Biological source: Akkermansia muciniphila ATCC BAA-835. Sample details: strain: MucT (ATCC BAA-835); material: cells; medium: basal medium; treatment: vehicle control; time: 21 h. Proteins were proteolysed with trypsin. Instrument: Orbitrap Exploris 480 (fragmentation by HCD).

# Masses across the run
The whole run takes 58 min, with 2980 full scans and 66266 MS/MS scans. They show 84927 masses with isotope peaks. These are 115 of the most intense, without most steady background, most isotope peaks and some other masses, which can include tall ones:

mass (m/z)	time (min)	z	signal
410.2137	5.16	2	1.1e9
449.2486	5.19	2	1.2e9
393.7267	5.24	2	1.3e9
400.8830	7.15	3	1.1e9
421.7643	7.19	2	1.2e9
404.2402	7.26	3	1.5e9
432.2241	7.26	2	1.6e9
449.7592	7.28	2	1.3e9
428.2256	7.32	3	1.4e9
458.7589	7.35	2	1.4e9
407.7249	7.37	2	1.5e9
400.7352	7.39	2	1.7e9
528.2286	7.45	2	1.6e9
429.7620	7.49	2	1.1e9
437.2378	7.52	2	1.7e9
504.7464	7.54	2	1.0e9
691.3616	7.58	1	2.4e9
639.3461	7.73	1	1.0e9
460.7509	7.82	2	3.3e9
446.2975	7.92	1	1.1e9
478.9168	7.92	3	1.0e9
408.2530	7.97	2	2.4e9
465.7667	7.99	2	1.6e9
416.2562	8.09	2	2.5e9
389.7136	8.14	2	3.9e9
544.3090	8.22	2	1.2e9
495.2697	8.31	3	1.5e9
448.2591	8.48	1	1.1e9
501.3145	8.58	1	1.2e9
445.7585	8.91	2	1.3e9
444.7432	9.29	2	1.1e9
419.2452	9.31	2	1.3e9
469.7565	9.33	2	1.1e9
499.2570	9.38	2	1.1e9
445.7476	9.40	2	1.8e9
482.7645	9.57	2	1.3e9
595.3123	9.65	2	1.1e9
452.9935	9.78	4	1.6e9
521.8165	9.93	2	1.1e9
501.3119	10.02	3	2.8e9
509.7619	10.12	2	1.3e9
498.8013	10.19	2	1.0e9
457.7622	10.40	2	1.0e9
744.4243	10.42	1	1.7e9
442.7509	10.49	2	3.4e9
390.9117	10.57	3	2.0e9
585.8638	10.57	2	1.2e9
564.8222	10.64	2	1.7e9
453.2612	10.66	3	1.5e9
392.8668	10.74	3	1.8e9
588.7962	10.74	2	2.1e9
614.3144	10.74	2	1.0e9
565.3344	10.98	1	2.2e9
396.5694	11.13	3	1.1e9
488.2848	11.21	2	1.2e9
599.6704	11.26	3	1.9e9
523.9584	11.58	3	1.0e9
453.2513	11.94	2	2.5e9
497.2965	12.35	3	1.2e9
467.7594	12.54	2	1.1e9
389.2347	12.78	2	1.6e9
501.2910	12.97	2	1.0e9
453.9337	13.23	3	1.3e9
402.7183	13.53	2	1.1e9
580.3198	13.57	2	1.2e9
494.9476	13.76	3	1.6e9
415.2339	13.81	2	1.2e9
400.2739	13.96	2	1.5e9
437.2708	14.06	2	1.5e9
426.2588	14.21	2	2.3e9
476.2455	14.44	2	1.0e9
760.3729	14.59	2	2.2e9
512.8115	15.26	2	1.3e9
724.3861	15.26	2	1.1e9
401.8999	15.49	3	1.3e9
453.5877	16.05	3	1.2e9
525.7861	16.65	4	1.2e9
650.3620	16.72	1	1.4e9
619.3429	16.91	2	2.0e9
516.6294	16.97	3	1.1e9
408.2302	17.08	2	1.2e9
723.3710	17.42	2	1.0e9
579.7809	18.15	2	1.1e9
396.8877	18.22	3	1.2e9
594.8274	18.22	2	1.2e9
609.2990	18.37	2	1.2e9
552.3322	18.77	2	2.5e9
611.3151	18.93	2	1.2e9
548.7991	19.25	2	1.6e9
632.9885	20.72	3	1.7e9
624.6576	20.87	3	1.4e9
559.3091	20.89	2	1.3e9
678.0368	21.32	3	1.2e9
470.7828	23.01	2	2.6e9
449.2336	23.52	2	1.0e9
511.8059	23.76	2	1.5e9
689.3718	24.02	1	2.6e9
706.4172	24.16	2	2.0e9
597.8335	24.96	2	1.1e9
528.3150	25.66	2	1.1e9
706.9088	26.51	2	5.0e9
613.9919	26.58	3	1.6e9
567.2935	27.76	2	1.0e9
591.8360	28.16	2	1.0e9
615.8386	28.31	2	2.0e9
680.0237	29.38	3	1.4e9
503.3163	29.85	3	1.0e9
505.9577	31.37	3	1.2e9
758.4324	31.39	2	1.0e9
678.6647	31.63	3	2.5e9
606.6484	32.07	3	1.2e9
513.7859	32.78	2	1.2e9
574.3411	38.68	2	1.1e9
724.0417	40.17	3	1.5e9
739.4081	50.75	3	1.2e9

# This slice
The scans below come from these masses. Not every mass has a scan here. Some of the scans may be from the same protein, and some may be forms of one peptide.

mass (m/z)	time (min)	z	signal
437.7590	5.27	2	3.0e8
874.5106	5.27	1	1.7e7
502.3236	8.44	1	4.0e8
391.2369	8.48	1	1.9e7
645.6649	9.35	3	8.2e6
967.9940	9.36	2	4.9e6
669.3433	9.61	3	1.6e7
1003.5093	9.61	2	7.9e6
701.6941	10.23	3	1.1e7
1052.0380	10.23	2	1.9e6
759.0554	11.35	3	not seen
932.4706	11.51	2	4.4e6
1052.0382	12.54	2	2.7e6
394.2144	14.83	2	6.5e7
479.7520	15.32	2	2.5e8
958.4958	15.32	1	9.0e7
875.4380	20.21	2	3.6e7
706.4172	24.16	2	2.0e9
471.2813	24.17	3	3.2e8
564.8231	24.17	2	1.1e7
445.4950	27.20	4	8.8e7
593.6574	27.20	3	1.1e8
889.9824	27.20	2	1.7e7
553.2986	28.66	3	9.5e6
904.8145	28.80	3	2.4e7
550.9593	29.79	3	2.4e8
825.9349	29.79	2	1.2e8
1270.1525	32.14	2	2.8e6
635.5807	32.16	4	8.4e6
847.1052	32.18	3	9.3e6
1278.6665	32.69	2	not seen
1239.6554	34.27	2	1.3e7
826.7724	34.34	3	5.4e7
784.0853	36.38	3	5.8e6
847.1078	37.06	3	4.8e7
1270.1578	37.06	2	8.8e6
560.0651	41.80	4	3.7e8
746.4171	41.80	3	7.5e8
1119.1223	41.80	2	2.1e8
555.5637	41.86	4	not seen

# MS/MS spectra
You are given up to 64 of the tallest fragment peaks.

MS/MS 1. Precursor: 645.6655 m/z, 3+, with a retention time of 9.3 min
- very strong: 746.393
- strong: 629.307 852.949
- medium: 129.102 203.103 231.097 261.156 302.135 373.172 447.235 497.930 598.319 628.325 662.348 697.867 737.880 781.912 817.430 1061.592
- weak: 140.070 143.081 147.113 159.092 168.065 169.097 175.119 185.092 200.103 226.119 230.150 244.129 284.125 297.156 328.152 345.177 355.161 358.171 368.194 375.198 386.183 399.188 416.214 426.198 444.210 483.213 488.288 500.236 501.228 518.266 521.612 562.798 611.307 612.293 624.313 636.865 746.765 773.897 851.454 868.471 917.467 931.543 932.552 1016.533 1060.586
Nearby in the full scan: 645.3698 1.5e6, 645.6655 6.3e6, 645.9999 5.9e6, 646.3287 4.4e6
Explained peaks: 143.081 [int AA]; 169.097 [int AP]; 175.119 [y(1)]; 200.103 [int AQ]; 203.103 [a(2)]; 226.119 [int QP]; 231.097 [b(2)]; 284.125 [b(3)-H2O]; 297.156 [int PAQ]; 302.135 [b(3)]; 345.177 [a(4)]; 355.161 [b(4)-H2O]; 368.194 [int APAQ]; 373.172 [b(4)]; 416.214 [a(5)]; 426.198 [b(5)-H2O]; 444.210 [b(5)]; 562.798 [y(11)²⁺]; 598.319 [y(12)²⁺]; 612.293 [b(7)]; 624.313 [int PAQAQQ]; 662.348 [y(13)²⁺]; 697.867 [y(14)²⁺]; 737.880 [y(15)-NH3²⁺]; 746.393 [y(15)²⁺]; 781.912 [y(16)²⁺]; 817.430 [y(17)²⁺]; 851.454 [y(9)-NH3]; 852.949 [y(18)²⁺]; 868.471 [y(9)]; 917.467 [y(19)²⁺]
Plausible peptides:
1. TEAAAPAQAQQPATGGRGPR (prob. 99%)
Source protein: Small ribosomal subunit protein uS5 (rpsE, A0A2N8I790)

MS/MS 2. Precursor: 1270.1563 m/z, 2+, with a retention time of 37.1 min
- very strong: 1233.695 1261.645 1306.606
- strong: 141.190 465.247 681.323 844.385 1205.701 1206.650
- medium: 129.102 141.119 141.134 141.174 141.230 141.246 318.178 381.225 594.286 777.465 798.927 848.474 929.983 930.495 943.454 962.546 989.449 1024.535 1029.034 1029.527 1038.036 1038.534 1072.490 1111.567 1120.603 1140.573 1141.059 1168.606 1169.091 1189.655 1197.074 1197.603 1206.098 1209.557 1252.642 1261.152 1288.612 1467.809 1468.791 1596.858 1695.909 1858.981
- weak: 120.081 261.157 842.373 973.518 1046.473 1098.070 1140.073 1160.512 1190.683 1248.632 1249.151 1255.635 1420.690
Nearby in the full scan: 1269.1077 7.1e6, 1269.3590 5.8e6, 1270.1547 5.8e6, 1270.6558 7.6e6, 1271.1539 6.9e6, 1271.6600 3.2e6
Explained peaks: 120.081 [imm F]; 129.102 [y(1)-H2O]; 261.157 [y(3)]; 318.178 [y(4)]; 381.225 [b(3)]; 465.247 [y(5)]; 594.286 [y(6)]; 681.323 [y(7)]; 777.465 [b(7)]; 798.927 [b(15)²⁺]; 844.385 [y(8)]; 848.474 [b(16)²⁺]; 929.983 [b(17)²⁺]; 943.454 [y(9)]; 962.546 [b(9)]; 973.518 [b(18)²⁺]; 1029.034 [b(19)-H2O²⁺]; 1029.527 [b(19)-NH3²⁺]; 1038.036 [b(19)²⁺]; 1038.534 [b(19)²⁺ isotope]; 1072.490 [y(10)]; 1111.567 [b(20)²⁺]; 1120.603 [b(11)]; 1140.073 [b(21)²⁺]; 1140.573 [b(21)²⁺ isotope]; 1205.701 [a(12)]; 1209.557 [y(11)]; 1233.695 [b(12)]; 1261.152 [parent-H2O²⁺]; 1261.645 [parent-NH3²⁺]; 1288.612 [y(12)-H2O]; 1306.606 [y(12)]; 1467.809 [b(14)]; 1596.858 [b(15)]; 1695.909 [b(16)]; 1858.981 [b(17)]
Plausible peptides:
1. (pyro)-QLRPVSIANGTIPHEVYSEFGGGK (prob. 99%)
Source protein: Small ribosomal subunit protein uS5 (rpsE, A0A2N8I790)

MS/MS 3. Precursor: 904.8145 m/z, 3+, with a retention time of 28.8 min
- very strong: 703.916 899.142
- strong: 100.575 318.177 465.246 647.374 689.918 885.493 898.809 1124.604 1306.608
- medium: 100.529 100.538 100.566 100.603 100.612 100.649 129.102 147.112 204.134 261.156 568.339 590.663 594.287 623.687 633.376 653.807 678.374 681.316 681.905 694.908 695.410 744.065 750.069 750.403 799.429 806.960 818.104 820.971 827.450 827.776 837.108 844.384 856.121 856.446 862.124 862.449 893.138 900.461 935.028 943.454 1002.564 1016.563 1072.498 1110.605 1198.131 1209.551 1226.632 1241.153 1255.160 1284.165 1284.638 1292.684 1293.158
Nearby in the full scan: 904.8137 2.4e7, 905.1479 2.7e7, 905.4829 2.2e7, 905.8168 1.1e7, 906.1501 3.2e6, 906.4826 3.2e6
Relative to scan 2, the neutral mass is about 173.12 Da heavier. The peaks in common include scan 2's y(5), y(6), y(7), y(8), y(9), y(10), y(11) and y(12). Shifted by that mass, divided by the ion's charge: scan 2's b(15)²⁺ to 885.493 (b(16)²⁺ here), b(16)²⁺ to 935.028 (b(17)²⁺ here), b(17)²⁺ to 1016.563 (b(18)²⁺ here), b(19)²⁺ to 1124.604 (b(20)²⁺ here), b(20)²⁺ to 1198.131 (b(21)²⁺ here).
Explained peaks: 129.102 [y(1)-H2O]; 147.112 [y(1)]; 204.134 [y(2)]; 261.156 [y(3)]; 318.177 [y(4)]; 465.246 [y(5)]; 568.339 [b(10)²⁺]; 594.287 [y(6)]; 647.374 [b(12)²⁺]; 653.807 [y(12)²⁺]; 681.316 [y(7)]; 694.908 [b(13)-H2O²⁺]; 695.410 [b(13)-H2O²⁺ isotope]; 703.916 [b(13)²⁺]; 820.971 [b(15)²⁺]; 844.384 [y(8)]; 885.493 [b(16)²⁺]; 898.809 [parent-H2O³⁺]; 899.142 [parent-NH3³⁺]; 935.028 [b(17)²⁺]; 943.454 [y(9)]; 1016.563 [b(18)²⁺]; 1072.498 [y(10)]; 1124.604 [b(20)²⁺]; 1198.131 [b(21)²⁺]; 1209.551 [y(11)]; 1226.632 [b(22)²⁺]; 1255.160 [b(23)²⁺]; 1306.608 [y(12)]
Plausible peptides:
1. RQLRPVSIANGTIPHEVYSEFGGGK (prob. 99%)
Source protein: Small ribosomal subunit protein uS5 (rpsE, A0A2N8I790)

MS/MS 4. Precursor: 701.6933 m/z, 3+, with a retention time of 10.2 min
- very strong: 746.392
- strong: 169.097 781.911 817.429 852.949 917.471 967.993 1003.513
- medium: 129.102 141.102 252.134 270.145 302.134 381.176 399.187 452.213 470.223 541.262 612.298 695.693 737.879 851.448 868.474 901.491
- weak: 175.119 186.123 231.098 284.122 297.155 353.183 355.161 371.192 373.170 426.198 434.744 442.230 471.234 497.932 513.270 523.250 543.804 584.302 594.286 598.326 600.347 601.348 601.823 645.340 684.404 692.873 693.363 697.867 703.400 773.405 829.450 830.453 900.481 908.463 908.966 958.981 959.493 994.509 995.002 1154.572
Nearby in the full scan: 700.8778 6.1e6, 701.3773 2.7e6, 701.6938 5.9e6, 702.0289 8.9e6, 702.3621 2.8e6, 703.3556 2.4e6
Against scan 1, the neutral mass is about 168.08 Da heavier. The peaks in common include that scan's y(1), y(9), y(14)²⁺, y(15)²⁺, y(16)²⁺, y(17)²⁺, y(18)²⁺ and y(19)²⁺. Moved by the same mass: that scan's b(2) to 399.187 (b(4) here), b(3) to 470.223 (b(5) here), b(4) to 541.262 (b(6) here), b(5) to 612.298 (b(7) here).
Explained peaks: 141.102 [a(2)]; 169.097 [b(2)]; 175.119 [y(1)]; 231.098 [int TE]; 252.134 [b(3)-H2O]; 270.145 [b(3)]; 284.122 [int ATE-H2O]; 297.155 [int PAQ]; 302.134 [int ATE]; 371.192 [a(4)]; 373.170 [int ATEA]; 381.176 [b(4)-H2O]; 399.187 [b(4)]; 434.744 [y(9)²⁺]; 442.230 [a(5)]; 452.213 [b(5)-H2O]; 470.223 [b(5)]; 513.270 [a(6)]; 523.250 [b(6)-H2O]; 541.262 [b(6)]; 584.302 [a(7)]; 594.286 [b(7)-H2O]; 612.298 [b(7)]; 695.693 [parent-H2O³⁺]; 697.867 [y(14)²⁺]; 737.879 [y(15)-NH3²⁺]; 746.392 [y(15)²⁺]; 773.405 [y(16)-NH3²⁺]; 781.911 [y(16)²⁺]; 817.429 [y(17)²⁺]; 851.448 [y(9)-NH3]; 852.949 [y(18)²⁺]; 868.474 [y(9)]; 917.471 [y(19)²⁺]; 958.981 [y(20)-H2O²⁺]; 967.993 [y(20)²⁺]; 994.509 [y(21)-H2O²⁺]; 995.002 [y(21)-NH3²⁺]; 1003.513 [y(21)²⁺]
Plausible peptides:
1. PATEAAAPAQAQQPATGGRGPR (prob. 99%)
Source protein: Small ribosomal subunit protein uS5 (rpsE, A0A2N8I790)

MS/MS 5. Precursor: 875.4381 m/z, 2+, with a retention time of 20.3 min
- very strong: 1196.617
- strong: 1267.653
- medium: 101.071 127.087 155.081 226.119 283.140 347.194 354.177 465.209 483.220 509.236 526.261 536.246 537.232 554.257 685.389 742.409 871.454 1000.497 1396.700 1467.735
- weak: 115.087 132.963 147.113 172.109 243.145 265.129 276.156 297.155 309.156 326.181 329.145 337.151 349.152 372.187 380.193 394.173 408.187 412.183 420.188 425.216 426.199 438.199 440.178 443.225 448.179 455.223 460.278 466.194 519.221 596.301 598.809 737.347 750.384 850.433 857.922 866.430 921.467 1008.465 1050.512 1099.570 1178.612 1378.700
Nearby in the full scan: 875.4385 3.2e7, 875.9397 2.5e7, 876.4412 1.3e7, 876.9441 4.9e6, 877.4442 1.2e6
Explained peaks: 101.071 [imm Q]; 127.087 [a(2)]; 147.113 [y(1)]; 155.081 [b(2)]; 226.119 [int PQ]; 265.129 [b(3)-H2O]; 276.156 [y(2)]; 283.140 [b(3)]; 297.155 [int PQA]; 326.181 [a(4)]; 329.145 [int QAE]; 337.151 [b(4)-NH3]; 347.194 [y(3)]; 354.177 [b(4)]; 412.183 [int EGPQ]; 426.199 [int PQAE]; 455.223 [a(5)]; 460.278 [y(4)]; 465.209 [b(5)-H2O]; 466.194 [b(5)-NH3]; 483.220 [b(5)]; 526.261 [a(6)]; 536.246 [b(6)-H2O]; 537.232 [b(6)-NH3]; 554.257 [b(6)]; 598.809 [y(11)²⁺]; 685.389 [y(6)]; 742.409 [y(7)]; 750.384 [b(8)]; 866.430 [parent-H2O²⁺]; 871.454 [y(8)]; 1000.497 [y(9)]; 1008.465 [b(10)]; 1099.570 [y(10)]; 1178.612 [y(11)-H2O]; 1196.617 [y(11)]; 1267.653 [y(12)]; 1378.700 [y(13)-H2O]; 1396.700 [y(13)]; 1467.735 [y(14)]
Plausible peptides:
1. GPQAEAPVEEGPQLAEK (prob. 99%)
Source protein: Small ribosomal subunit protein uS5 (rpsE, A0A2N8I790)

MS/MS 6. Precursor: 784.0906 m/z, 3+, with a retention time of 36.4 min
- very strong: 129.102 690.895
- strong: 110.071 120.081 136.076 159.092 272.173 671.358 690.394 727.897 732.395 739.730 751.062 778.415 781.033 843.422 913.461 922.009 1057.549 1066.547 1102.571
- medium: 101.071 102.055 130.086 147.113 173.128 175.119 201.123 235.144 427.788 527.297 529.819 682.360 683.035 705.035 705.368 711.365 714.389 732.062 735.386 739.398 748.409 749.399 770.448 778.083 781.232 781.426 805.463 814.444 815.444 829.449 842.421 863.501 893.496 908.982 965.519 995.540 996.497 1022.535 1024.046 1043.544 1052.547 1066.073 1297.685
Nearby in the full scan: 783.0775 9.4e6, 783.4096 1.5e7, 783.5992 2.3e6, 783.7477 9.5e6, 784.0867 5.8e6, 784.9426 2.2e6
Explained peaks: 102.055 [imm E]; 120.081 [imm F]; 129.102 [a(2)]; 130.086 [y(1)-NH3]; 147.113 [y(1)]; 201.123 [y(2)-NH3]; 529.819 [y(10)²⁺]; 683.035 [y(20)³⁺]; 727.897 [y(14)-H2O²⁺]; 732.062 [y(21)³⁺]; 732.395 [y(21)³⁺ isotope]; 751.062 [y(22)³⁺]; 778.083 [parent-H2O³⁺]; 778.415 [parent-NH3³⁺]; 829.449 [y(16)²⁺]; 893.496 [y(17)²⁺]; 922.009 [y(18)²⁺]; 995.540 [y(19)²⁺]; 1022.535 [b(20)-H2O²⁺]; 1024.046 [y(20)²⁺]; 1102.571 [b(22)²⁺]
Plausible peptides:
1. VGFGFGKANEVADAIRKATEAAK (prob. 90%)
Source protein: Small ribosomal subunit protein uS5 (rpsE, A0A2N8I790)

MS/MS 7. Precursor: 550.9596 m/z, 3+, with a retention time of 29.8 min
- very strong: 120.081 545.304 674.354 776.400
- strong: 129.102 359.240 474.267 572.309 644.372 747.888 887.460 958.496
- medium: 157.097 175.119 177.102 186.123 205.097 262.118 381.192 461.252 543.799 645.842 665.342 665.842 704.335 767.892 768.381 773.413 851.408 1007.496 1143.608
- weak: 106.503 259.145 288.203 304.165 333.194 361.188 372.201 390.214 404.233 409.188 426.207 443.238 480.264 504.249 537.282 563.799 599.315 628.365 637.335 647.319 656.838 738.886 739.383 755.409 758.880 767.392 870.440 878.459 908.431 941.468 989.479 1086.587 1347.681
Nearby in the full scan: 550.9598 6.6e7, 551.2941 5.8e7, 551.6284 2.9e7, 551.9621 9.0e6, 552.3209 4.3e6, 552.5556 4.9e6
Against scan 6, this peptide measures about 699.39 Da lighter. Moved by the same mass, divided by the ion's charge: scan 6's y(17)²⁺ to 543.799 (y(10)²⁺ here), y(18)²⁺ to 572.309 (y(11)²⁺ here), y(19)²⁺ to 645.842 (y(12)²⁺ here), y(20)²⁺ to 674.354 (y(13)²⁺ here).
Explained peaks: 120.081 [imm F]; 129.102 [a(2)]; 157.097 [b(2)]; 175.119 [y(1)]; 177.102 [int GF-CO]; 186.123 [int GK]; 205.097 [int GF]; 262.118 [int GFG]; 288.203 [y(2)]; 304.165 [b(3)]; 333.194 [a(4)]; 359.240 [y(3)]; 361.188 [b(4)]; 390.214 [int GFGK]; 409.188 [int GFGF]; 474.267 [y(4)]; 504.249 [b(10)²⁺]; 543.799 [y(10)²⁺]; 545.304 [y(5)]; 563.799 [y(11)-NH3²⁺]; 572.309 [y(11)²⁺]; 637.335 [y(12)-NH3²⁺]; 644.372 [y(6)]; 645.842 [y(12)²⁺]; 665.842 [y(13)-NH3²⁺]; 674.354 [y(13)²⁺]; 747.888 [y(14)²⁺]; 755.409 [y(7)-H2O]; 767.392 [y(15)-H2O²⁺]; 767.892 [y(15)-NH3²⁺]; 773.413 [y(7)]; 776.400 [y(15)²⁺]; 878.459 [b(9)]; 887.460 [y(8)]; 941.468 [y(9)-NH3]; 958.496 [y(9)]; 989.479 [b(10)-H2O]; 1007.496 [b(10)]; 1086.587 [y(10)]; 1143.608 [y(11)]
Plausible peptides:
1. VGFGFGKANEVADAIR (prob. 99%)
Source protein: Small ribosomal subunit protein uS5 (rpsE, A0A2N8I790)

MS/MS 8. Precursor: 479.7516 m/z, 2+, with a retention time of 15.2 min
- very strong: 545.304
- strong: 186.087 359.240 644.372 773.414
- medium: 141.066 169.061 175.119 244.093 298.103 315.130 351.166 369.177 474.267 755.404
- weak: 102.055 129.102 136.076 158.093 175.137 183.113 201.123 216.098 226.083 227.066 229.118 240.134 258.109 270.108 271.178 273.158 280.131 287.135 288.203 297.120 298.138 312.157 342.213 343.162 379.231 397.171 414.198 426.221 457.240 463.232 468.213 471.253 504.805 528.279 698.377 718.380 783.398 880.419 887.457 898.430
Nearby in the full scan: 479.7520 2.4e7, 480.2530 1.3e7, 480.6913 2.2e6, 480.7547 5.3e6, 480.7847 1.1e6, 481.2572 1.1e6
Compared with scan 7, this peptide measures about 692.37 Da lighter. The peaks in common include scan 7's y(1), y(2), y(3), y(4), y(5), y(6), y(7) and y(8). Moved by the same mass: scan 7's b(9) to 186.087 (b(2) here), b(10) to 315.130 (b(3) here).
Explained peaks: 102.055 [imm E]; 158.093 [a(2)]; 169.061 [b(2)-NH3]; 175.119 [y(1)]; 186.087 [b(2)]; 201.123 [int EV-CO]; 216.098 [int NE-CO]; 226.083 [int NE-H2O]; 229.118 [int EV]; 244.093 [int NE]; 258.109 [int ADA]; 271.178 [y(2)-NH3]; 273.158 [y(5)²⁺]; 287.135 [a(3)]; 288.203 [y(2)]; 297.120 [b(3)-H2O]; 298.103 [b(3)-NH3]; 315.130 [b(3)]; 342.213 [y(3)-NH3]; 343.162 [int NEV]; 359.240 [y(3)]; 397.171 [b(4)-NH3]; 414.198 [b(4)]; 457.240 [y(4)-NH3]; 468.213 [b(5)-NH3]; 474.267 [y(4)]; 528.279 [y(5)-NH3]; 545.304 [y(5)]; 644.372 [y(6)]; 755.404 [y(7)-H2O]; 773.414 [y(7)]; 887.457 [y(8)]
Plausible peptides:
1. ANEVADAIR (prob. 99%)
Source protein: Small ribosomal subunit protein uS5 (rpsE, A0A2N8I790)

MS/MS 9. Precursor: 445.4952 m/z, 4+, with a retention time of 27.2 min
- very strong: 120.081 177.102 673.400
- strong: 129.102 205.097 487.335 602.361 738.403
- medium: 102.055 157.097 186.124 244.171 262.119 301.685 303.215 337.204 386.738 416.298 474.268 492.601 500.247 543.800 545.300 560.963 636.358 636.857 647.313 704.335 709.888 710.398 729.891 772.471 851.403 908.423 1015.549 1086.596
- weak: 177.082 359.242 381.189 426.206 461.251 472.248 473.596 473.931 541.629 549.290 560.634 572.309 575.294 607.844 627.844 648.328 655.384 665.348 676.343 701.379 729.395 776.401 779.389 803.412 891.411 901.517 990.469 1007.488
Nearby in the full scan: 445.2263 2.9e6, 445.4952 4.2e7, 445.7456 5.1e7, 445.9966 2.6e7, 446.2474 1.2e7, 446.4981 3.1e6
Against scan 7, the neutral mass is about 128.09 Da heavier. Shared peaks include scan 7's b(2) and b(10). Moved by the same mass: that scan's y(1) to 303.215 (y(2) here), y(2) to 416.298 (y(3) here), y(3) to 487.335 (y(4) here), y(4) to 602.361 (y(5) here), y(5) to 673.400 (y(6) here).
Explained peaks: 102.055 [imm E]; 120.081 [imm F]; 129.102 [a(2)]; 157.097 [b(2)]; 177.102 [int GF-CO]; 186.124 [int GK]; 205.097 [int GF]; 244.171 [y(4)²⁺]; 262.119 [int GFG]; 301.685 [y(5)²⁺]; 303.215 [y(2)]; 337.204 [y(6)²⁺]; 386.738 [y(7)²⁺]; 416.298 [y(3)]; 473.596 [y(13)³⁺]; 473.931 [y(13)³⁺ isotope]; 474.268 [y(13)³⁺ 2nd isotope]; 487.335 [y(4)]; 492.601 [y(14)³⁺]; 541.629 [y(15)³⁺]; 543.800 [y(10)²⁺]; 560.634 [y(16)³⁺]; 560.963 [y(16)³⁺ isotope]; 602.361 [y(5)]; 607.844 [y(11)²⁺]; 627.844 [y(12)-NH3²⁺]; 636.358 [y(12)²⁺]; 636.857 [y(12)²⁺ isotope]; 655.384 [y(6)-H2O]; 673.400 [y(6)]; 676.343 [b(7)-NH3]; 701.379 [y(13)-NH3²⁺]; 709.888 [y(13)²⁺]; 729.395 [y(14)-H2O²⁺]; 729.891 [y(14)-NH3²⁺]; 738.403 [y(14)²⁺]; 772.471 [y(7)]; 901.517 [y(8)]; 990.469 [b(10)-NH3]; 1007.488 [b(10)]; 1015.549 [y(9)]; 1086.596 [y(10)]
Plausible peptides:
1. VGFGFGKANEVADAIRK (prob. 99%)
Source protein: Small ribosomal subunit protein uS5 (rpsE, A0A2N8I790)

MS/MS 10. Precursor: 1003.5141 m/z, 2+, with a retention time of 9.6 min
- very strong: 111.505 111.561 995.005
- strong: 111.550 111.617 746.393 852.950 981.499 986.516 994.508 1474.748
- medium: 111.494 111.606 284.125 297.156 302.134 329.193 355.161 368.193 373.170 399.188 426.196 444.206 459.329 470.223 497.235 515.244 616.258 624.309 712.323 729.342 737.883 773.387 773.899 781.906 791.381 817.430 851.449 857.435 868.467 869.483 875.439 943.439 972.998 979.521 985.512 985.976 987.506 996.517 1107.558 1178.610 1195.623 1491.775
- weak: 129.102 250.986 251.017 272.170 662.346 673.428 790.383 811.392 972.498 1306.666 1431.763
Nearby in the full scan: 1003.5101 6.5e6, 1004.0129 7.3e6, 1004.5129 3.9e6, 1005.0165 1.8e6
Relative to scan 1, this peptide measures about 71.04 Da heavier. The peaks in common include that scan's y(9), y(13)²⁺, y(15)²⁺, y(16)²⁺, y(17)²⁺ and y(18)²⁺. Shifted by that mass: scan 1's b(2) to 302.134 (b(3) here), b(3) to 373.170 (b(4) here), b(4) to 444.206 (b(5) here), b(5) to 515.244 (b(6) here).
Explained peaks: 272.170 [y(2)]; 284.125 [b(3)-H2O]; 297.156 [int PAQ]; 302.134 [b(3)]; 329.193 [y(3)]; 355.161 [b(4)-H2O]; 368.193 [int APAQ]; 373.170 [b(4)]; 426.196 [b(5)-H2O]; 444.206 [b(5)]; 497.235 [b(6)-H2O]; 515.244 [b(6)]; 624.309 [int PAQAQQ]; 662.346 [y(13)²⁺]; 737.883 [y(15)-NH3²⁺]; 746.393 [y(15)²⁺]; 773.387 [y(16)-NH3²⁺]; 781.906 [y(16)²⁺]; 811.392 [b(9)]; 817.430 [y(17)²⁺]; 851.449 [y(9)-NH3]; 852.950 [y(18)²⁺]; 868.467 [y(9)]; 994.508 [parent-H2O²⁺]; 995.005 [parent-NH3²⁺]; 996.517 [y(10)]; 1107.558 [y(11)-NH3]; 1178.610 [y(12)-NH3]; 1195.623 [y(12)]; 1306.666 [y(13)-NH3]; 1474.748 [y(15)-NH3]; 1491.775 [y(15)]
Plausible peptides:
1. ATEAAAPAQAQQPATGGRGPR (prob. 99%)
Source protein: Small ribosomal subunit protein uS5 (rpsE, A0A2N8I790)

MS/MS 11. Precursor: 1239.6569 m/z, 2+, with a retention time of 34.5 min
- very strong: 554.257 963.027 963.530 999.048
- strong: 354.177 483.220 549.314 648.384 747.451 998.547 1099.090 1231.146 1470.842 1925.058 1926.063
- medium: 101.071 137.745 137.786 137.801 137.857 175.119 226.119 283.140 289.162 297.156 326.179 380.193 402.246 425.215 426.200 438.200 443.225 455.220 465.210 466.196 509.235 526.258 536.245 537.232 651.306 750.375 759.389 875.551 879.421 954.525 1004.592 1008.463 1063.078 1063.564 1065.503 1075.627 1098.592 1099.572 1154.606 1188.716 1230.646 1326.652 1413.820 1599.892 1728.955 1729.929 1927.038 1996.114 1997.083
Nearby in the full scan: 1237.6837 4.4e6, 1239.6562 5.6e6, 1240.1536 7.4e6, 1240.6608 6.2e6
Against scan 5, this peptide measures about 728.44 Da heavier. Shared peaks include scan 5's b(3), b(4), b(5), b(6), b(8) and b(10). Shifted by that mass: that scan's y(1) to 875.551 (y(7) here), y(2) to 1004.592 (y(8) here), y(3) to 1075.627 (y(9) here), y(4) to 1188.716 (y(10) here), y(6) to 1413.820 (y(12) here).
Explained peaks: 101.071 [imm Q]; 175.119 [y(1)]; 226.119 [int PQ]; 283.140 [b(3)]; 289.162 [y(2)]; 297.156 [int PQA]; 354.177 [b(4)]; 402.246 [y(3)]; 426.200 [int PQAE]; 465.210 [b(5)-H2O]; 466.196 [b(5)-NH3]; 483.220 [b(5)]; 526.258 [a(6)]; 536.245 [b(6)-H2O]; 537.232 [b(6)-NH3]; 549.314 [y(4)]; 554.257 [b(6)]; 648.384 [y(5)]; 651.306 [b(7)]; 747.451 [y(6)]; 750.375 [b(8)]; 875.551 [y(7)]; 879.421 [b(9)]; 963.027 [y(17)²⁺]; 963.530 [y(17)²⁺ isotope]; 998.547 [y(18)²⁺]; 999.048 [y(18)²⁺ isotope]; 1004.592 [y(8)]; 1008.463 [b(10)]; 1063.078 [y(19)²⁺]; 1075.627 [y(9)]; 1098.592 [y(20)²⁺]; 1099.090 [y(20)²⁺ isotope]; 1188.716 [y(10)]; 1230.646 [parent-H2O²⁺]; 1231.146 [parent-NH3²⁺]; 1413.820 [y(12)]; 1470.842 [y(13)]; 1599.892 [y(14)]; 1925.058 [y(17)]; 1926.063 [y(17) isotope]
Plausible peptides:
1. GPQAEAPVEEGPQLAEKVVFINR (prob. 99%)
Source protein: Small ribosomal subunit protein uS5 (rpsE, A0A2N8I790)

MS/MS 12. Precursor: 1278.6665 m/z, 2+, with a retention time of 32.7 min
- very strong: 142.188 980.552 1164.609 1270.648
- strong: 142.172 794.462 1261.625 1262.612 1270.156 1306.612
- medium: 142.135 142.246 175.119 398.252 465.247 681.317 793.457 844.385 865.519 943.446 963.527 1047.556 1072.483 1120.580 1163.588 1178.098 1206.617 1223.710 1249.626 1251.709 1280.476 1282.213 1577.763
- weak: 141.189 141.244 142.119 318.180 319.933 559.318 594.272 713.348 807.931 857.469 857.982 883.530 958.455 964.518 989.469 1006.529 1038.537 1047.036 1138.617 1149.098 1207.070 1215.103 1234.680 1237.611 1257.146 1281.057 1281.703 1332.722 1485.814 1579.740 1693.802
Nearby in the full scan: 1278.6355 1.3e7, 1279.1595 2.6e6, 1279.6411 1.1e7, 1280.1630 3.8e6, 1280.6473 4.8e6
Relative to scan 2, the neutral mass is about 17.02 Da heavier. Shared peaks include that scan's y(4), y(5), y(7), y(8), y(9), y(10) and y(12). Moved by the same mass: that scan's b(3) to 398.252.
Explained peaks: 318.180 [y(4)]; 398.252 [b(3)]; 465.247 [y(5)]; 681.317 [y(7)]; 844.385 [y(8)]; 865.519 [b(8)]; 943.446 [y(9)]; 1072.483 [y(10)]; 1149.098 [y(22)-H2O²⁺]; 1270.156 [parent-NH3²⁺]; 1306.612 [y(12)]; 1577.763 [y(15)]
Plausible peptides:
1. QLRPVSIANGTIPHEVYSEFGGGK (prob. 90%)
Source protein: Small ribosomal subunit protein uS5 (rpsE, A0A2N8I790)

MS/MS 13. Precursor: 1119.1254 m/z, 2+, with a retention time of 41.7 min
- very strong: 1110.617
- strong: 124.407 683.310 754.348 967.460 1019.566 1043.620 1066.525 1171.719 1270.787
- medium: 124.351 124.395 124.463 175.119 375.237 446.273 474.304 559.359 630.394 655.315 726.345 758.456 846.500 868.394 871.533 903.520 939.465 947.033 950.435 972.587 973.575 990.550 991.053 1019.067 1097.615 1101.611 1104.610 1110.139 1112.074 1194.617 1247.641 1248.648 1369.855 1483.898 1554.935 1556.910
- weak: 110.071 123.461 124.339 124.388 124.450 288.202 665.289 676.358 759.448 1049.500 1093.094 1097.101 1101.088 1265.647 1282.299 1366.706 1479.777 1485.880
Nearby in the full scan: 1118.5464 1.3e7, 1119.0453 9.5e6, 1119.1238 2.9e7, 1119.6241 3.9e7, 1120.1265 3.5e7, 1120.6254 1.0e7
Explained peaks: 110.071 [imm H]; 175.119 [y(1)]; 288.202 [y(2)]; 375.237 [y(3)]; 446.273 [y(4)]; 559.359 [y(5)]; 630.394 [y(6)]; 655.315 [a(7)]; 683.310 [b(7)]; 754.348 [b(8)]; 758.456 [y(7)]; 846.500 [y(16)²⁺]; 868.394 [b(9)]; 871.533 [y(8)]; 903.520 [y(17)²⁺]; 939.465 [a(10)]; 947.033 [y(18)²⁺]; 950.435 [b(10)-NH3]; 967.460 [b(10)]; 972.587 [y(9)]; 990.550 [y(19)²⁺]; 991.053 [y(19)²⁺ isotope]; 1019.067 [y(20)²⁺]; 1019.566 [y(20)²⁺ isotope]; 1043.620 [y(10)]; 1049.500 [b(11)-NH3]; 1066.525 [b(11)]; 1110.617 [parent-NH3²⁺]; 1171.719 [y(11)]; 1194.617 [b(12)]; 1247.641 [b(13)-H2O]; 1248.648 [b(13)-NH3]; 1265.647 [b(13)]; 1270.787 [y(12)]; 1366.706 [b(14)]; 1369.855 [y(13)]; 1479.777 [b(15)]; 1483.898 [y(14)]; 1554.935 [y(15)]
Plausible peptides:
1. SLGSSNHANVVKATLQALASLR (prob. 99%)
Source protein: Small ribosomal subunit protein uS5 (rpsE, A0A2N8I790)

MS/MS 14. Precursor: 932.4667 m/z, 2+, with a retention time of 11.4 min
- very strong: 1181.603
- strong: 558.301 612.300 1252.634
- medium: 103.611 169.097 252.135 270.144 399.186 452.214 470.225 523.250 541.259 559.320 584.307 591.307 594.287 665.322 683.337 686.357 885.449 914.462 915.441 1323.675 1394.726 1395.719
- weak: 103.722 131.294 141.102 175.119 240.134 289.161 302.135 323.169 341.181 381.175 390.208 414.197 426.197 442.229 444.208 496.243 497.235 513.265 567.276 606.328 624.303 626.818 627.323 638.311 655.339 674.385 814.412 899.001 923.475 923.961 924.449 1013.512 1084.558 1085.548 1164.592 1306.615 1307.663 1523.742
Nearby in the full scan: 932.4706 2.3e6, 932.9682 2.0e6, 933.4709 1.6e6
Explained peaks: 141.102 [a(2)]; 169.097 [b(2)]; 175.119 [y(1)]; 240.134 [b(3)]; 252.135 [int PAT-H2O]; 270.144 [int PAT]; 289.161 [y(3)]; 302.135 [int ATE]; 323.169 [b(4)-H2O]; 341.181 [b(4)]; 390.208 [y(4)]; 399.186 [int PATE]; 442.229 [a(5)]; 452.214 [b(5)-H2O]; 470.225 [b(5)]; 513.265 [a(6)]; 523.250 [b(6)-H2O]; 541.259 [b(6)]; 558.301 [y(6)]; 584.307 [a(7)]; 591.307 [y(12)²⁺]; 594.287 [b(7)-H2O]; 612.300 [b(7)]; 626.818 [y(13)²⁺]; 627.323 [y(13)²⁺ isotope]; 655.339 [a(8)]; 665.322 [b(8)-H2O]; 683.337 [b(8)]; 686.357 [y(7)]; 814.412 [y(8)]; 885.449 [y(9)]; 923.475 [parent-H2O²⁺]; 923.961 [parent-NH3²⁺]; 1013.512 [y(10)]; 1084.558 [y(11)]; 1164.592 [y(12)-NH3]; 1181.603 [y(12)]; 1252.634 [y(13)]; 1306.615 [b(14)]; 1323.675 [y(14)]; 1394.726 [y(15)]; 1395.719 [y(15) isotope]; 1523.742 [y(16)]
Plausible peptides:
1. APATEAAAPAQAQQPATGGR (prob. 99%)
Source protein: Small ribosomal subunit protein uS5 (rpsE, A0A2N8I790)

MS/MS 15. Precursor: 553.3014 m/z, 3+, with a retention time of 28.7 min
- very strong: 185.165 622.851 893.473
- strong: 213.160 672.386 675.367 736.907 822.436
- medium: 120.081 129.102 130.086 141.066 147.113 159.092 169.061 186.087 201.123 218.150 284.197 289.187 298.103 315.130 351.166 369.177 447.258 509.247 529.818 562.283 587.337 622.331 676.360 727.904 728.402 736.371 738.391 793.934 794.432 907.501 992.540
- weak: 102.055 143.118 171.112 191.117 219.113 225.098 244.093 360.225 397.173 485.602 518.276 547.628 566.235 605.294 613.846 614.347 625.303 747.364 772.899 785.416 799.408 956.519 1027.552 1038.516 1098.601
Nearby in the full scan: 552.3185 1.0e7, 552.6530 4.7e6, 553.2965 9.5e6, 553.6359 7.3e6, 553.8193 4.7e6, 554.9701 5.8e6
Relative to scan 8, this peptide measures about 699.39 Da heavier. The peaks in common include that scan's b(2) and b(3). Moved by the same mass, divided by the ion's charge: scan 8's y(5)²⁺ to 622.851 (y(12)²⁺ here).
Explained peaks: 102.055 [imm E]; 129.102 [y(1)-H2O]; 130.086 [y(1)-NH3]; 147.113 [y(1)]; 169.061 [b(2)-NH3]; 186.087 [b(2)]; 201.123 [y(2)-NH3]; 218.150 [y(2)]; 289.187 [y(3)]; 298.103 [b(3)-NH3]; 315.130 [b(3)]; 397.173 [b(4)-NH3]; 529.818 [y(10)²⁺]; 547.628 [parent-NH3³⁺]; 587.337 [y(11)²⁺]; 613.846 [y(12)-H2O²⁺]; 614.347 [y(12)-H2O²⁺ isotope]; 622.851 [y(12)²⁺]; 672.386 [y(13)²⁺]; 727.904 [y(14)-H2O²⁺]; 728.402 [y(14)-H2O²⁺ isotope]; 736.907 [y(14)²⁺]; 785.416 [y(15)-NH3²⁺]; 793.934 [y(15)²⁺]; 794.432 [y(15)²⁺ isotope]
Plausible peptides:
1. ANEVADAIRKATEAAK (prob. 99%)
Source protein: Small ribosomal subunit protein uS5 (rpsE, A0A2N8I790)
Further peaks fit a co-eluting peptide: IVAFLDSAAAK/2 at m/z 553.32, with 213.160 [b(2)]; 284.197 [b(3)]; 360.225 [y(4)]; 447.258 [y(5)]; 562.283 [y(6)]; 675.367 [y(7)]; 822.436 [y(8)]; 893.473 [y(9)]; 992.540 [y(10)]

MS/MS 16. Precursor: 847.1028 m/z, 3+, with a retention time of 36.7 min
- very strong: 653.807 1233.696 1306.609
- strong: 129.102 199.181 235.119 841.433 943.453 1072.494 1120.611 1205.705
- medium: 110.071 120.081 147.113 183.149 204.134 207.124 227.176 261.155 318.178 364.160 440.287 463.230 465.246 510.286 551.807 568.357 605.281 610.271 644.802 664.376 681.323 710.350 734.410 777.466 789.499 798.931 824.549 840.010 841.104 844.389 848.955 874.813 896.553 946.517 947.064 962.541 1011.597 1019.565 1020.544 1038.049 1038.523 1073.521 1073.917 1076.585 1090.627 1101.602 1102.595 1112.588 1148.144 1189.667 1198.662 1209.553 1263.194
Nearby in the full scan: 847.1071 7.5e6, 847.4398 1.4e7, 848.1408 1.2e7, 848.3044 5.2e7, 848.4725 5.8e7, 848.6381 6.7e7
The same neutral mass as scan 2, at another charge and at about the same time. Recurring here: that scan's y(4), y(5), y(7), y(8), y(9), y(10), y(11) and y(12).
Explained peaks: 110.071 [imm H]; 120.081 [imm F]; 129.102 [y(1)-H2O]; 147.113 [y(1)]; 204.134 [y(2)]; 207.124 [int PH-CO]; 235.119 [int PH]; 261.155 [y(3)]; 318.178 [y(4)]; 364.160 [int PHE]; 463.230 [int PHEV]; 465.246 [y(5)]; 510.286 [b(10)²⁺]; 551.807 [b(11)-H2O²⁺]; 605.281 [y(11)²⁺]; 644.802 [y(12)-H2O²⁺]; 653.807 [y(12)²⁺]; 664.376 [b(6)]; 681.323 [y(7)]; 710.350 [y(13)²⁺]; 734.410 [b(14)²⁺]; 777.466 [b(7)]; 798.931 [b(15)²⁺]; 841.104 [parent-H2O³⁺]; 841.433 [parent-NH3³⁺]; 844.389 [y(8)]; 943.453 [y(9)]; 962.541 [b(9)]; 1019.565 [b(10)]; 1072.494 [y(10)]; 1102.595 [b(11)-H2O]; 1120.611 [b(11)]; 1205.705 [a(12)]; 1209.553 [y(11)]; 1233.696 [b(12)]; 1306.609 [y(12)]
Plausible peptides:
1. (pyro)-QLRPVSIANGTIPHEVYSEFGGGK (prob. 99%)
Source protein: Small ribosomal subunit protein uS5 (rpsE, A0A2N8I790)

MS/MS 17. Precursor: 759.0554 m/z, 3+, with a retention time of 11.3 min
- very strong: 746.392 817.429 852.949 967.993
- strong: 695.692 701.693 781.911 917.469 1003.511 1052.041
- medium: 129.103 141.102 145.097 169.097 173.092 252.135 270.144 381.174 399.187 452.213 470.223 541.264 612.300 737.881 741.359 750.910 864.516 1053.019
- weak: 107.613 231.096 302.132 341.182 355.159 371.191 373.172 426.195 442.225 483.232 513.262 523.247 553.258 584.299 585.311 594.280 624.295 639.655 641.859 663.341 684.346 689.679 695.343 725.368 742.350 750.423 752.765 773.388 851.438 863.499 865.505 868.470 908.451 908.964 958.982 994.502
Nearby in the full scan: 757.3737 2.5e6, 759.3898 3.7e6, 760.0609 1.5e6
Relative to scan 4, the neutral mass is about 172.09 Da heavier. Shared peaks include that scan's y(9), y(15)²⁺, y(16)²⁺, y(17)²⁺, y(18)²⁺, y(19)²⁺, y(20)²⁺ and y(21)²⁺. Moved by the same mass: that scan's b(2) to 341.182 (b(4) here), b(3) to 442.225 (b(5) here).
Explained peaks: 141.102 [int AP-CO]; 145.097 [a(2)]; 169.097 [int AP]; 173.092 [b(2)]; 231.096 [int TE]; 252.135 [b(3)-H2O]; 270.144 [b(3)]; 302.132 [int ATE]; 341.182 [b(4)]; 373.172 [int ATEA]; 399.187 [int PATE]; 442.225 [b(5)]; 470.223 [int PATEA]; 541.264 [int PATEAA]; 553.258 [b(6)-H2O]; 624.295 [b(7)-H2O]; 695.343 [b(8)-H2O]; 701.693 [y(22)³⁺]; 737.881 [y(15)-NH3²⁺]; 746.392 [y(15)²⁺]; 781.911 [y(16)²⁺]; 817.429 [y(17)²⁺]; 852.949 [y(18)²⁺]; 868.470 [y(9)]; 908.964 [y(19)-NH3²⁺]; 917.469 [y(19)²⁺]; 958.982 [y(20)-H2O²⁺]; 967.993 [y(20)²⁺]; 994.502 [y(21)-H2O²⁺]; 1003.511 [y(21)²⁺]; 1052.041 [y(22)²⁺]
Plausible peptides:
1. TAPATEAAAPAQAQQPATGGRGPR (prob. 90%)
Source protein: Small ribosomal subunit protein uS5 (rpsE, A0A2N8I790)

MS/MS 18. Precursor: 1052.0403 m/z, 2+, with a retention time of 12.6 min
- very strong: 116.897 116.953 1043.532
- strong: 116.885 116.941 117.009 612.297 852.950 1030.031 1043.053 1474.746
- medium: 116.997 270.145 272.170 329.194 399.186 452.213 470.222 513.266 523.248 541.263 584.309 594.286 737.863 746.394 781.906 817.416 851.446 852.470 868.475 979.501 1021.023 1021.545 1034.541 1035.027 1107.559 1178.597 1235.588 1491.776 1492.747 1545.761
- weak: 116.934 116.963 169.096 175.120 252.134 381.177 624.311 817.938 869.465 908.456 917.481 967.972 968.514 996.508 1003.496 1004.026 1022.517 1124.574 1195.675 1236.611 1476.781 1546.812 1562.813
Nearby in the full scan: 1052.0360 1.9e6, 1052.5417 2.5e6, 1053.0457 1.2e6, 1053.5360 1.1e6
Same neutral mass as scan 4, in a different charge state, but 2 min later. The peaks in common include scan 4's y(1), y(9), y(15)²⁺, y(16)²⁺, y(17)²⁺, y(18)²⁺, y(19)²⁺ and y(21)²⁺.
Explained peaks: 169.096 [b(2)]; 175.120 [y(1)]; 252.134 [b(3)-H2O]; 270.145 [b(3)]; 272.170 [y(2)]; 329.194 [y(3)]; 381.177 [b(4)-H2O]; 399.186 [b(4)]; 452.213 [b(5)-H2O]; 470.222 [b(5)]; 513.266 [a(6)]; 523.248 [b(6)-H2O]; 541.263 [b(6)]; 594.286 [b(7)-H2O]; 612.297 [b(7)]; 624.311 [int PAQAQQ]; 746.394 [y(15)²⁺]; 781.906 [y(16)²⁺]; 817.416 [y(17)²⁺]; 851.446 [y(9)-NH3]; 852.950 [y(18)²⁺]; 868.475 [y(9)]; 908.456 [b(10)]; 917.481 [y(19)²⁺]; 979.501 [b(11)]; 1003.496 [y(21)²⁺]; 1043.053 [parent-H2O²⁺]; 1043.532 [parent-NH3²⁺]; 1107.559 [b(12)]; 1124.574 [y(11)]; 1178.597 [y(12)-NH3]; 1235.588 [b(13)]; 1474.746 [y(15)-NH3]; 1491.776 [y(15)]; 1545.761 [y(16)-NH3]; 1562.813 [y(16)]
Plausible peptides:
1. PATEAAAPAQAQQPATGGRGPR (prob. 99%)
Source protein: Small ribosomal subunit protein uS5 (rpsE, A0A2N8I790)

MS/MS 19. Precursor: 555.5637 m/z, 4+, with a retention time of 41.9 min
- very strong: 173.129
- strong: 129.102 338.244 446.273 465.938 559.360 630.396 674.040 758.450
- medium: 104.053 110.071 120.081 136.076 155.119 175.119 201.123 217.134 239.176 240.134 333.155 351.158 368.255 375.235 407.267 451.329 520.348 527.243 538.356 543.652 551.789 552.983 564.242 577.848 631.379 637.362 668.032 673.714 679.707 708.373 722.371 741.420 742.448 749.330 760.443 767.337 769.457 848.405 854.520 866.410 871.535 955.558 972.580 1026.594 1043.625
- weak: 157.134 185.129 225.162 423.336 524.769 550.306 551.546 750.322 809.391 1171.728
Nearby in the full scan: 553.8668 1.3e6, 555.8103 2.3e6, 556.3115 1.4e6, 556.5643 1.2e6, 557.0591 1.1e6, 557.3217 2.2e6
Explained peaks: 110.071 [imm H]; 157.134 [int AL-CO]; 173.129 [a(2)]; 175.119 [y(1)]; 185.129 [int AL]; 201.123 [b(2)]; 240.134 [b(3)-H2O]; 333.155 [b(7)²⁺]; 375.235 [y(3)]; 446.273 [y(4)]; 524.769 [b(11)²⁺]; 559.360 [y(5)]; 577.848 [y(11)-NH3²⁺]; 630.396 [y(6)]; 673.714 [y(20)³⁺]; 741.420 [y(7)-NH3]; 742.448 [y(14)²⁺]; 758.450 [y(7)]; 769.457 [y(15)-NH3²⁺]; 854.520 [y(8)-NH3]; 871.535 [y(8)]; 955.558 [y(9)-NH3]; 972.580 [y(9)]; 1026.594 [y(10)-NH3]; 1043.625 [y(10)]; 1171.728 [y(11)]
Plausible peptides:
1. SLGS(-h2o)SNHANVVKATLQALASLR (prob. 40%)
2. SLGSS(-h2o)NHANVVKATLQALASLR (prob. 40%)
Localization is not certain.
Source protein: Small ribosomal subunit protein uS5 (rpsE, A0A2N8I790), if the peptide is right

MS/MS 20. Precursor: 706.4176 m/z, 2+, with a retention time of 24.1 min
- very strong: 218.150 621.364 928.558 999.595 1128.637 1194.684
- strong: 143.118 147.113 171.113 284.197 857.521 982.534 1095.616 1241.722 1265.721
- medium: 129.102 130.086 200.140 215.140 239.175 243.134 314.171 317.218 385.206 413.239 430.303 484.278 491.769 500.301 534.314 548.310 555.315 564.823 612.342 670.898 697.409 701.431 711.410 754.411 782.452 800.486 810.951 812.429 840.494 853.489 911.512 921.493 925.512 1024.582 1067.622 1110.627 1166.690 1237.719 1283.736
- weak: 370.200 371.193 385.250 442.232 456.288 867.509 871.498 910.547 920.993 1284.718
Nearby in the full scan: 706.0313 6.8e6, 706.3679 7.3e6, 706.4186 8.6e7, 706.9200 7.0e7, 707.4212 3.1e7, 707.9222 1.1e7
Explained peaks: 129.102 [y(1)-H2O]; 130.086 [y(1)-NH3]; 143.118 [a(2)]; 147.113 [y(1)]; 171.113 [b(2)]; 200.140 [y(2)-H2O]; 215.140 [int LE-CO]; 218.150 [y(2)]; 243.134 [int LE]; 284.197 [b(3)]; 314.171 [int LEA]; 317.218 [y(3)]; 385.206 [int LEAA]; 413.239 [b(4)]; 430.303 [y(4)]; 484.278 [b(5)]; 491.769 [b(10)²⁺]; 500.301 [y(10)²⁺]; 548.310 [b(11)²⁺]; 555.315 [b(6)]; 564.823 [y(11)²⁺]; 621.364 [y(12)²⁺]; 670.898 [y(13)²⁺]; 697.409 [parent-H2O²⁺]; 701.431 [y(6)]; 711.410 [b(8)]; 840.494 [y(8)-NH3]; 857.521 [y(8)]; 867.509 [b(9)]; 910.547 [y(9)-H2O]; 928.558 [y(9)]; 982.534 [b(10)]; 999.595 [y(10)]; 1067.622 [a(11)]; 1095.616 [b(11)]; 1110.627 [y(11)-H2O]; 1128.637 [y(11)]; 1166.690 [a(12)]; 1194.684 [b(12)]; 1237.719 [a(13)]; 1241.722 [y(12)]; 1265.721 [b(13)]
Plausible peptides:
1. AVLEAAGVRDIVAK (prob. 99%)
Source protein: Small ribosomal subunit protein uS5 (rpsE, A0A2N8I790)

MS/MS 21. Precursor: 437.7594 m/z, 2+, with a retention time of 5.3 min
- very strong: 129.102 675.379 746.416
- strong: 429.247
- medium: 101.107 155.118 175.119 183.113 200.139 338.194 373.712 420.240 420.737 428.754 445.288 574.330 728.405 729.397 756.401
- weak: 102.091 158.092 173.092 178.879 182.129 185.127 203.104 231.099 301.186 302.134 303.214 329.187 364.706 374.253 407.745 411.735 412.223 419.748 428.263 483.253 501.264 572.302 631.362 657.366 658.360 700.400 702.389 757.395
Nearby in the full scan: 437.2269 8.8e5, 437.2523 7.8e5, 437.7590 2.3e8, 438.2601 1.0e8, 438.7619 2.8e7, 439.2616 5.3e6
Explained peaks: 101.107 [a(1)]; 158.092 [y(1)-NH3]; 173.092 [int AT]; 175.119 [y(1)]; 182.129 [b(2)-H2O]; 183.113 [b(2)-NH3]; 200.139 [b(2)]; 203.104 [int TE-CO]; 231.099 [int TE]; 301.186 [b(3)]; 302.134 [int ATE]; 303.214 [y(2)]; 329.187 [y(6)-H2O²⁺]; 338.194 [y(6)²⁺]; 364.706 [y(7)-H2O²⁺]; 373.712 [y(7)²⁺]; 374.253 [y(3)]; 412.223 [b(4)-H2O]; 428.263 [y(4)-NH3]; 428.754 [parent-H2O²⁺]; 429.247 [parent-NH3²⁺]; 445.288 [y(4)]; 483.253 [b(5)-H2O]; 501.264 [b(5)]; 572.302 [b(6)]; 574.330 [y(5)]; 657.366 [y(6)-H2O]; 658.360 [y(6)-NH3]; 675.379 [y(6)]; 700.400 [b(7)]; 728.405 [y(7)-H2O]; 729.397 [y(7)-NH3]; 746.416 [y(7)]
Plausible peptides:
1. KATEAAKR (prob. 99%)
Source protein: Small ribosomal subunit protein uS5 (rpsE, A0A2N8I790)

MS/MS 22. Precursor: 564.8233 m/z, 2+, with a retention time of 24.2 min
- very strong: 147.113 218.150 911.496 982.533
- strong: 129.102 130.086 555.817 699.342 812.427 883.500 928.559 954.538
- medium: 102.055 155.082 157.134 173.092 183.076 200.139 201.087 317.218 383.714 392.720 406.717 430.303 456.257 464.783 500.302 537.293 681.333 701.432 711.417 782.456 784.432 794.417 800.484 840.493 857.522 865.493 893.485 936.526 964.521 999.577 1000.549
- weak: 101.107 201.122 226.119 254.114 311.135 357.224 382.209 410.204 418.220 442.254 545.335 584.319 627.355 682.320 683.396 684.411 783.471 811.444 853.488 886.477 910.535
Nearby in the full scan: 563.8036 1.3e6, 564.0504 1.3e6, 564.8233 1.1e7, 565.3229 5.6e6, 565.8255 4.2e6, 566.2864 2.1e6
Against scan 20, the neutral mass is about 283.19 Da lighter. The two peak together, so the shorter may have broken off the longer in the ion source. Shared peaks include that scan's y(1), y(2), y(3), y(4), y(6), y(8), y(9) and y(10)²⁺. Shifted by that mass, divided by the ion's charge: that scan's b(5) to 201.087 (b(2) here), b(9) to 584.319 (b(6) here), b(10) to 699.342 (b(7) here), b(11) to 812.427 (b(8) here), b(11)²⁺ to 406.717 (b(8)²⁺ here).
Explained peaks: 101.107 [imm K]; 102.055 [a(1)]; 129.102 [y(1)-H2O]; 130.086 [y(1)-NH3]; 147.113 [y(1)]; 173.092 [a(2)]; 183.076 [b(2)-H2O]; 200.139 [y(2)-H2O]; 201.087 [b(2)]; 201.122 [y(2)-NH3]; 218.150 [y(2)]; 254.114 [b(3)-H2O]; 311.135 [b(4)-H2O]; 317.218 [y(3)]; 406.717 [b(8)²⁺]; 410.204 [b(5)-H2O]; 430.303 [y(4)]; 464.783 [y(9)²⁺]; 500.302 [y(10)²⁺]; 545.335 [y(5)]; 555.817 [parent-H2O²⁺]; 584.319 [b(6)]; 681.333 [b(7)-H2O]; 682.320 [b(7)-NH3]; 684.411 [y(6)-NH3]; 699.342 [b(7)]; 701.432 [y(6)]; 783.471 [y(7)-NH3]; 784.432 [a(8)]; 794.417 [b(8)-H2O]; 812.427 [b(8)]; 840.493 [y(8)-NH3]; 857.522 [y(8)]; 883.500 [a(9)]; 893.485 [b(9)-H2O]; 911.496 [b(9)]; 928.559 [y(9)]; 954.538 [a(10)]; 964.521 [b(10)-H2O]; 982.533 [b(10)]
Plausible peptides:
1. EAAGVRDIVAK (prob. 99%)
Source protein: Small ribosomal subunit protein uS5 (rpsE, A0A2N8I790)

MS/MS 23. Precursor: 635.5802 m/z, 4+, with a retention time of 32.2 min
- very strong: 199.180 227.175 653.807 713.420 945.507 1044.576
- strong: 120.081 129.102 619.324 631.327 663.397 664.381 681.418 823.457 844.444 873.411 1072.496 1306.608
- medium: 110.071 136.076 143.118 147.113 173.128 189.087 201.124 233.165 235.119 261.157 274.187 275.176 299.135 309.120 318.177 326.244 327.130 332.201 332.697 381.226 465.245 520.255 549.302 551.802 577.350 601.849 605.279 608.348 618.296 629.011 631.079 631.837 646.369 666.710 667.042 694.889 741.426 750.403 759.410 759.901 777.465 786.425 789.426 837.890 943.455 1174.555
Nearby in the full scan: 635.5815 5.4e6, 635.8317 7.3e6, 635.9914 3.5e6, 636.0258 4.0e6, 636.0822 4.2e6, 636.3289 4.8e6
The same neutral mass as scan 16, at another charge, but 5 min earlier. Recurring here: scan 16's y(3), y(4), y(5), y(9), y(10), y(11)²⁺, y(12) and y(12)²⁺.
Explained peaks: 110.071 [imm H]; 120.081 [imm F]; 129.102 [y(1)-H2O]; 136.076 [imm Y]; 147.113 [y(1)]; 173.128 [int SI-CO]; 201.124 [int SI]; 235.119 [int PH]; 261.157 [y(3)]; 318.177 [y(4)]; 332.697 [b(6)²⁺]; 381.226 [b(3)]; 465.245 [y(5)]; 551.802 [b(11)-H2O²⁺]; 577.350 [b(5)]; 605.279 [y(11)²⁺]; 608.348 [b(12)-H2O²⁺]; 631.079 [parent-H2O⁴⁺]; 631.327 [parent-NH3⁴⁺]; 646.369 [b(6)-H2O]; 653.807 [y(12)²⁺]; 664.381 [b(6)]; 777.465 [b(7)]; 837.890 [y(16)-NH3²⁺]; 873.411 [y(17)-NH3²⁺]; 943.455 [y(9)]; 945.507 [b(9)-NH3]; 1072.496 [y(10)]; 1306.608 [y(12)]
Plausible peptides:
1. (pyro)-QLRPVSIANGTIPHEVYSEFGGGK (prob. 99%)
Source protein: Small ribosomal subunit protein uS5 (rpsE, A0A2N8I790)
Further peaks fit a co-eluting peptide: DTSLRVPSGCTGIVMDVR/3 at m/z 635.99, with 274.187 [y(2)]; 520.255 [y(4)]; 619.324 [y(5)]; 789.426 [y(7)]; 1174.555 [b(12)]

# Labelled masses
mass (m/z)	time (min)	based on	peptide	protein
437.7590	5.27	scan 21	KATEAAKR	rpsE
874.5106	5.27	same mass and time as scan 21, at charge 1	KATEAAKR	rpsE
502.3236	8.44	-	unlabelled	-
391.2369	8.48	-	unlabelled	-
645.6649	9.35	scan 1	TEAAAPAQAQQPATGGRGPR	rpsE
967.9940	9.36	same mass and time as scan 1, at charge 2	TEAAAPAQAQQPATGGRGPR	rpsE
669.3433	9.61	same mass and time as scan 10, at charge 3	ATEAAAPAQAQQPATGGRGPR	rpsE
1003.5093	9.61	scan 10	ATEAAAPAQAQQPATGGRGPR	rpsE
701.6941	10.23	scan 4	PATEAAAPAQAQQPATGGRGPR	rpsE
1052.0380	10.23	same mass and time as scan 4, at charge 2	PATEAAAPAQAQQPATGGRGPR	rpsE
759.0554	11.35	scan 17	TAPATEAAAPAQAQQPATGGRGPR	rpsE
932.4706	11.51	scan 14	APATEAAAPAQAQQPATGGR	rpsE
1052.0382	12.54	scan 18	PATEAAAPAQAQQPATGGRGPR	rpsE
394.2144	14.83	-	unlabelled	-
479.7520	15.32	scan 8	ANEVADAIR	rpsE
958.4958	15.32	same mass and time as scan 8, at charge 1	ANEVADAIR	rpsE
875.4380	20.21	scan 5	GPQAEAPVEEGPQLAEK	rpsE
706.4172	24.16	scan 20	AVLEAAGVRDIVAK	rpsE
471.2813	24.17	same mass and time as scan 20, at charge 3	AVLEAAGVRDIVAK	rpsE
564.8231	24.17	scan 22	EAAGVRDIVAK	rpsE
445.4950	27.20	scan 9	VGFGFGKANEVADAIRK	rpsE
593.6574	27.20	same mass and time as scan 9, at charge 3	VGFGFGKANEVADAIRK	rpsE
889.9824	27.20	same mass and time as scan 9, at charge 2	VGFGFGKANEVADAIRK	rpsE
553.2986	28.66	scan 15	ANEVADAIRKATEAAK	rpsE
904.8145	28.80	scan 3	RQLRPVSIANGTIPHEVYSEFGGGK	rpsE
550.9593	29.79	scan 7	VGFGFGKANEVADAIR	rpsE
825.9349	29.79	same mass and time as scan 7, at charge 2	VGFGFGKANEVADAIR	rpsE
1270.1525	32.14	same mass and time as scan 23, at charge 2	(pyro)-QLRPVSIANGTIPHEVYSEFGGGK	rpsE
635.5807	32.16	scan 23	(pyro)-QLRPVSIANGTIPHEVYSEFGGGK	rpsE
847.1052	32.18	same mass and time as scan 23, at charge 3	(pyro)-QLRPVSIANGTIPHEVYSEFGGGK	rpsE
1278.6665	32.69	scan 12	QLRPVSIANGTIPHEVYSEFGGGK	rpsE
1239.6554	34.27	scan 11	GPQAEAPVEEGPQLAEKVVFINR	rpsE
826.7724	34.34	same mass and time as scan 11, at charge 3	GPQAEAPVEEGPQLAEKVVFINR	rpsE
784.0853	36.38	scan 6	VGFGFGKANEVADAIRKATEAAK	rpsE
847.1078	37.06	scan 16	(pyro)-QLRPVSIANGTIPHEVYSEFGGGK	rpsE
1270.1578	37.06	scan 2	(pyro)-QLRPVSIANGTIPHEVYSEFGGGK	rpsE
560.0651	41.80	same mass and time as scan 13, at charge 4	SLGSSNHANVVKATLQALASLR	rpsE
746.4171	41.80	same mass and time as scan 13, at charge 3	SLGSSNHANVVKATLQALASLR	rpsE
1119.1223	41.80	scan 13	SLGSSNHANVVKATLQALASLR	rpsE
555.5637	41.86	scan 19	SLGS(-h2o)SNHANVVKATLQALASLR (only a guess)	rpsE, if the peptide is right

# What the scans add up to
- Scans 1, 2, 3, 4, 5, 6, 7, 8, 9, 10, 11, 12, 13, 14, 15, 16, 17, 18, 20, 21, 22 and 23: 18 peptides of Small ribosomal subunit protein uS5 (rpsE, A0A2N8I790). These scans cover residues 8-31, 53-75, 101-148 and 168-203 of its 220 residues. Scan 19 may belong here too.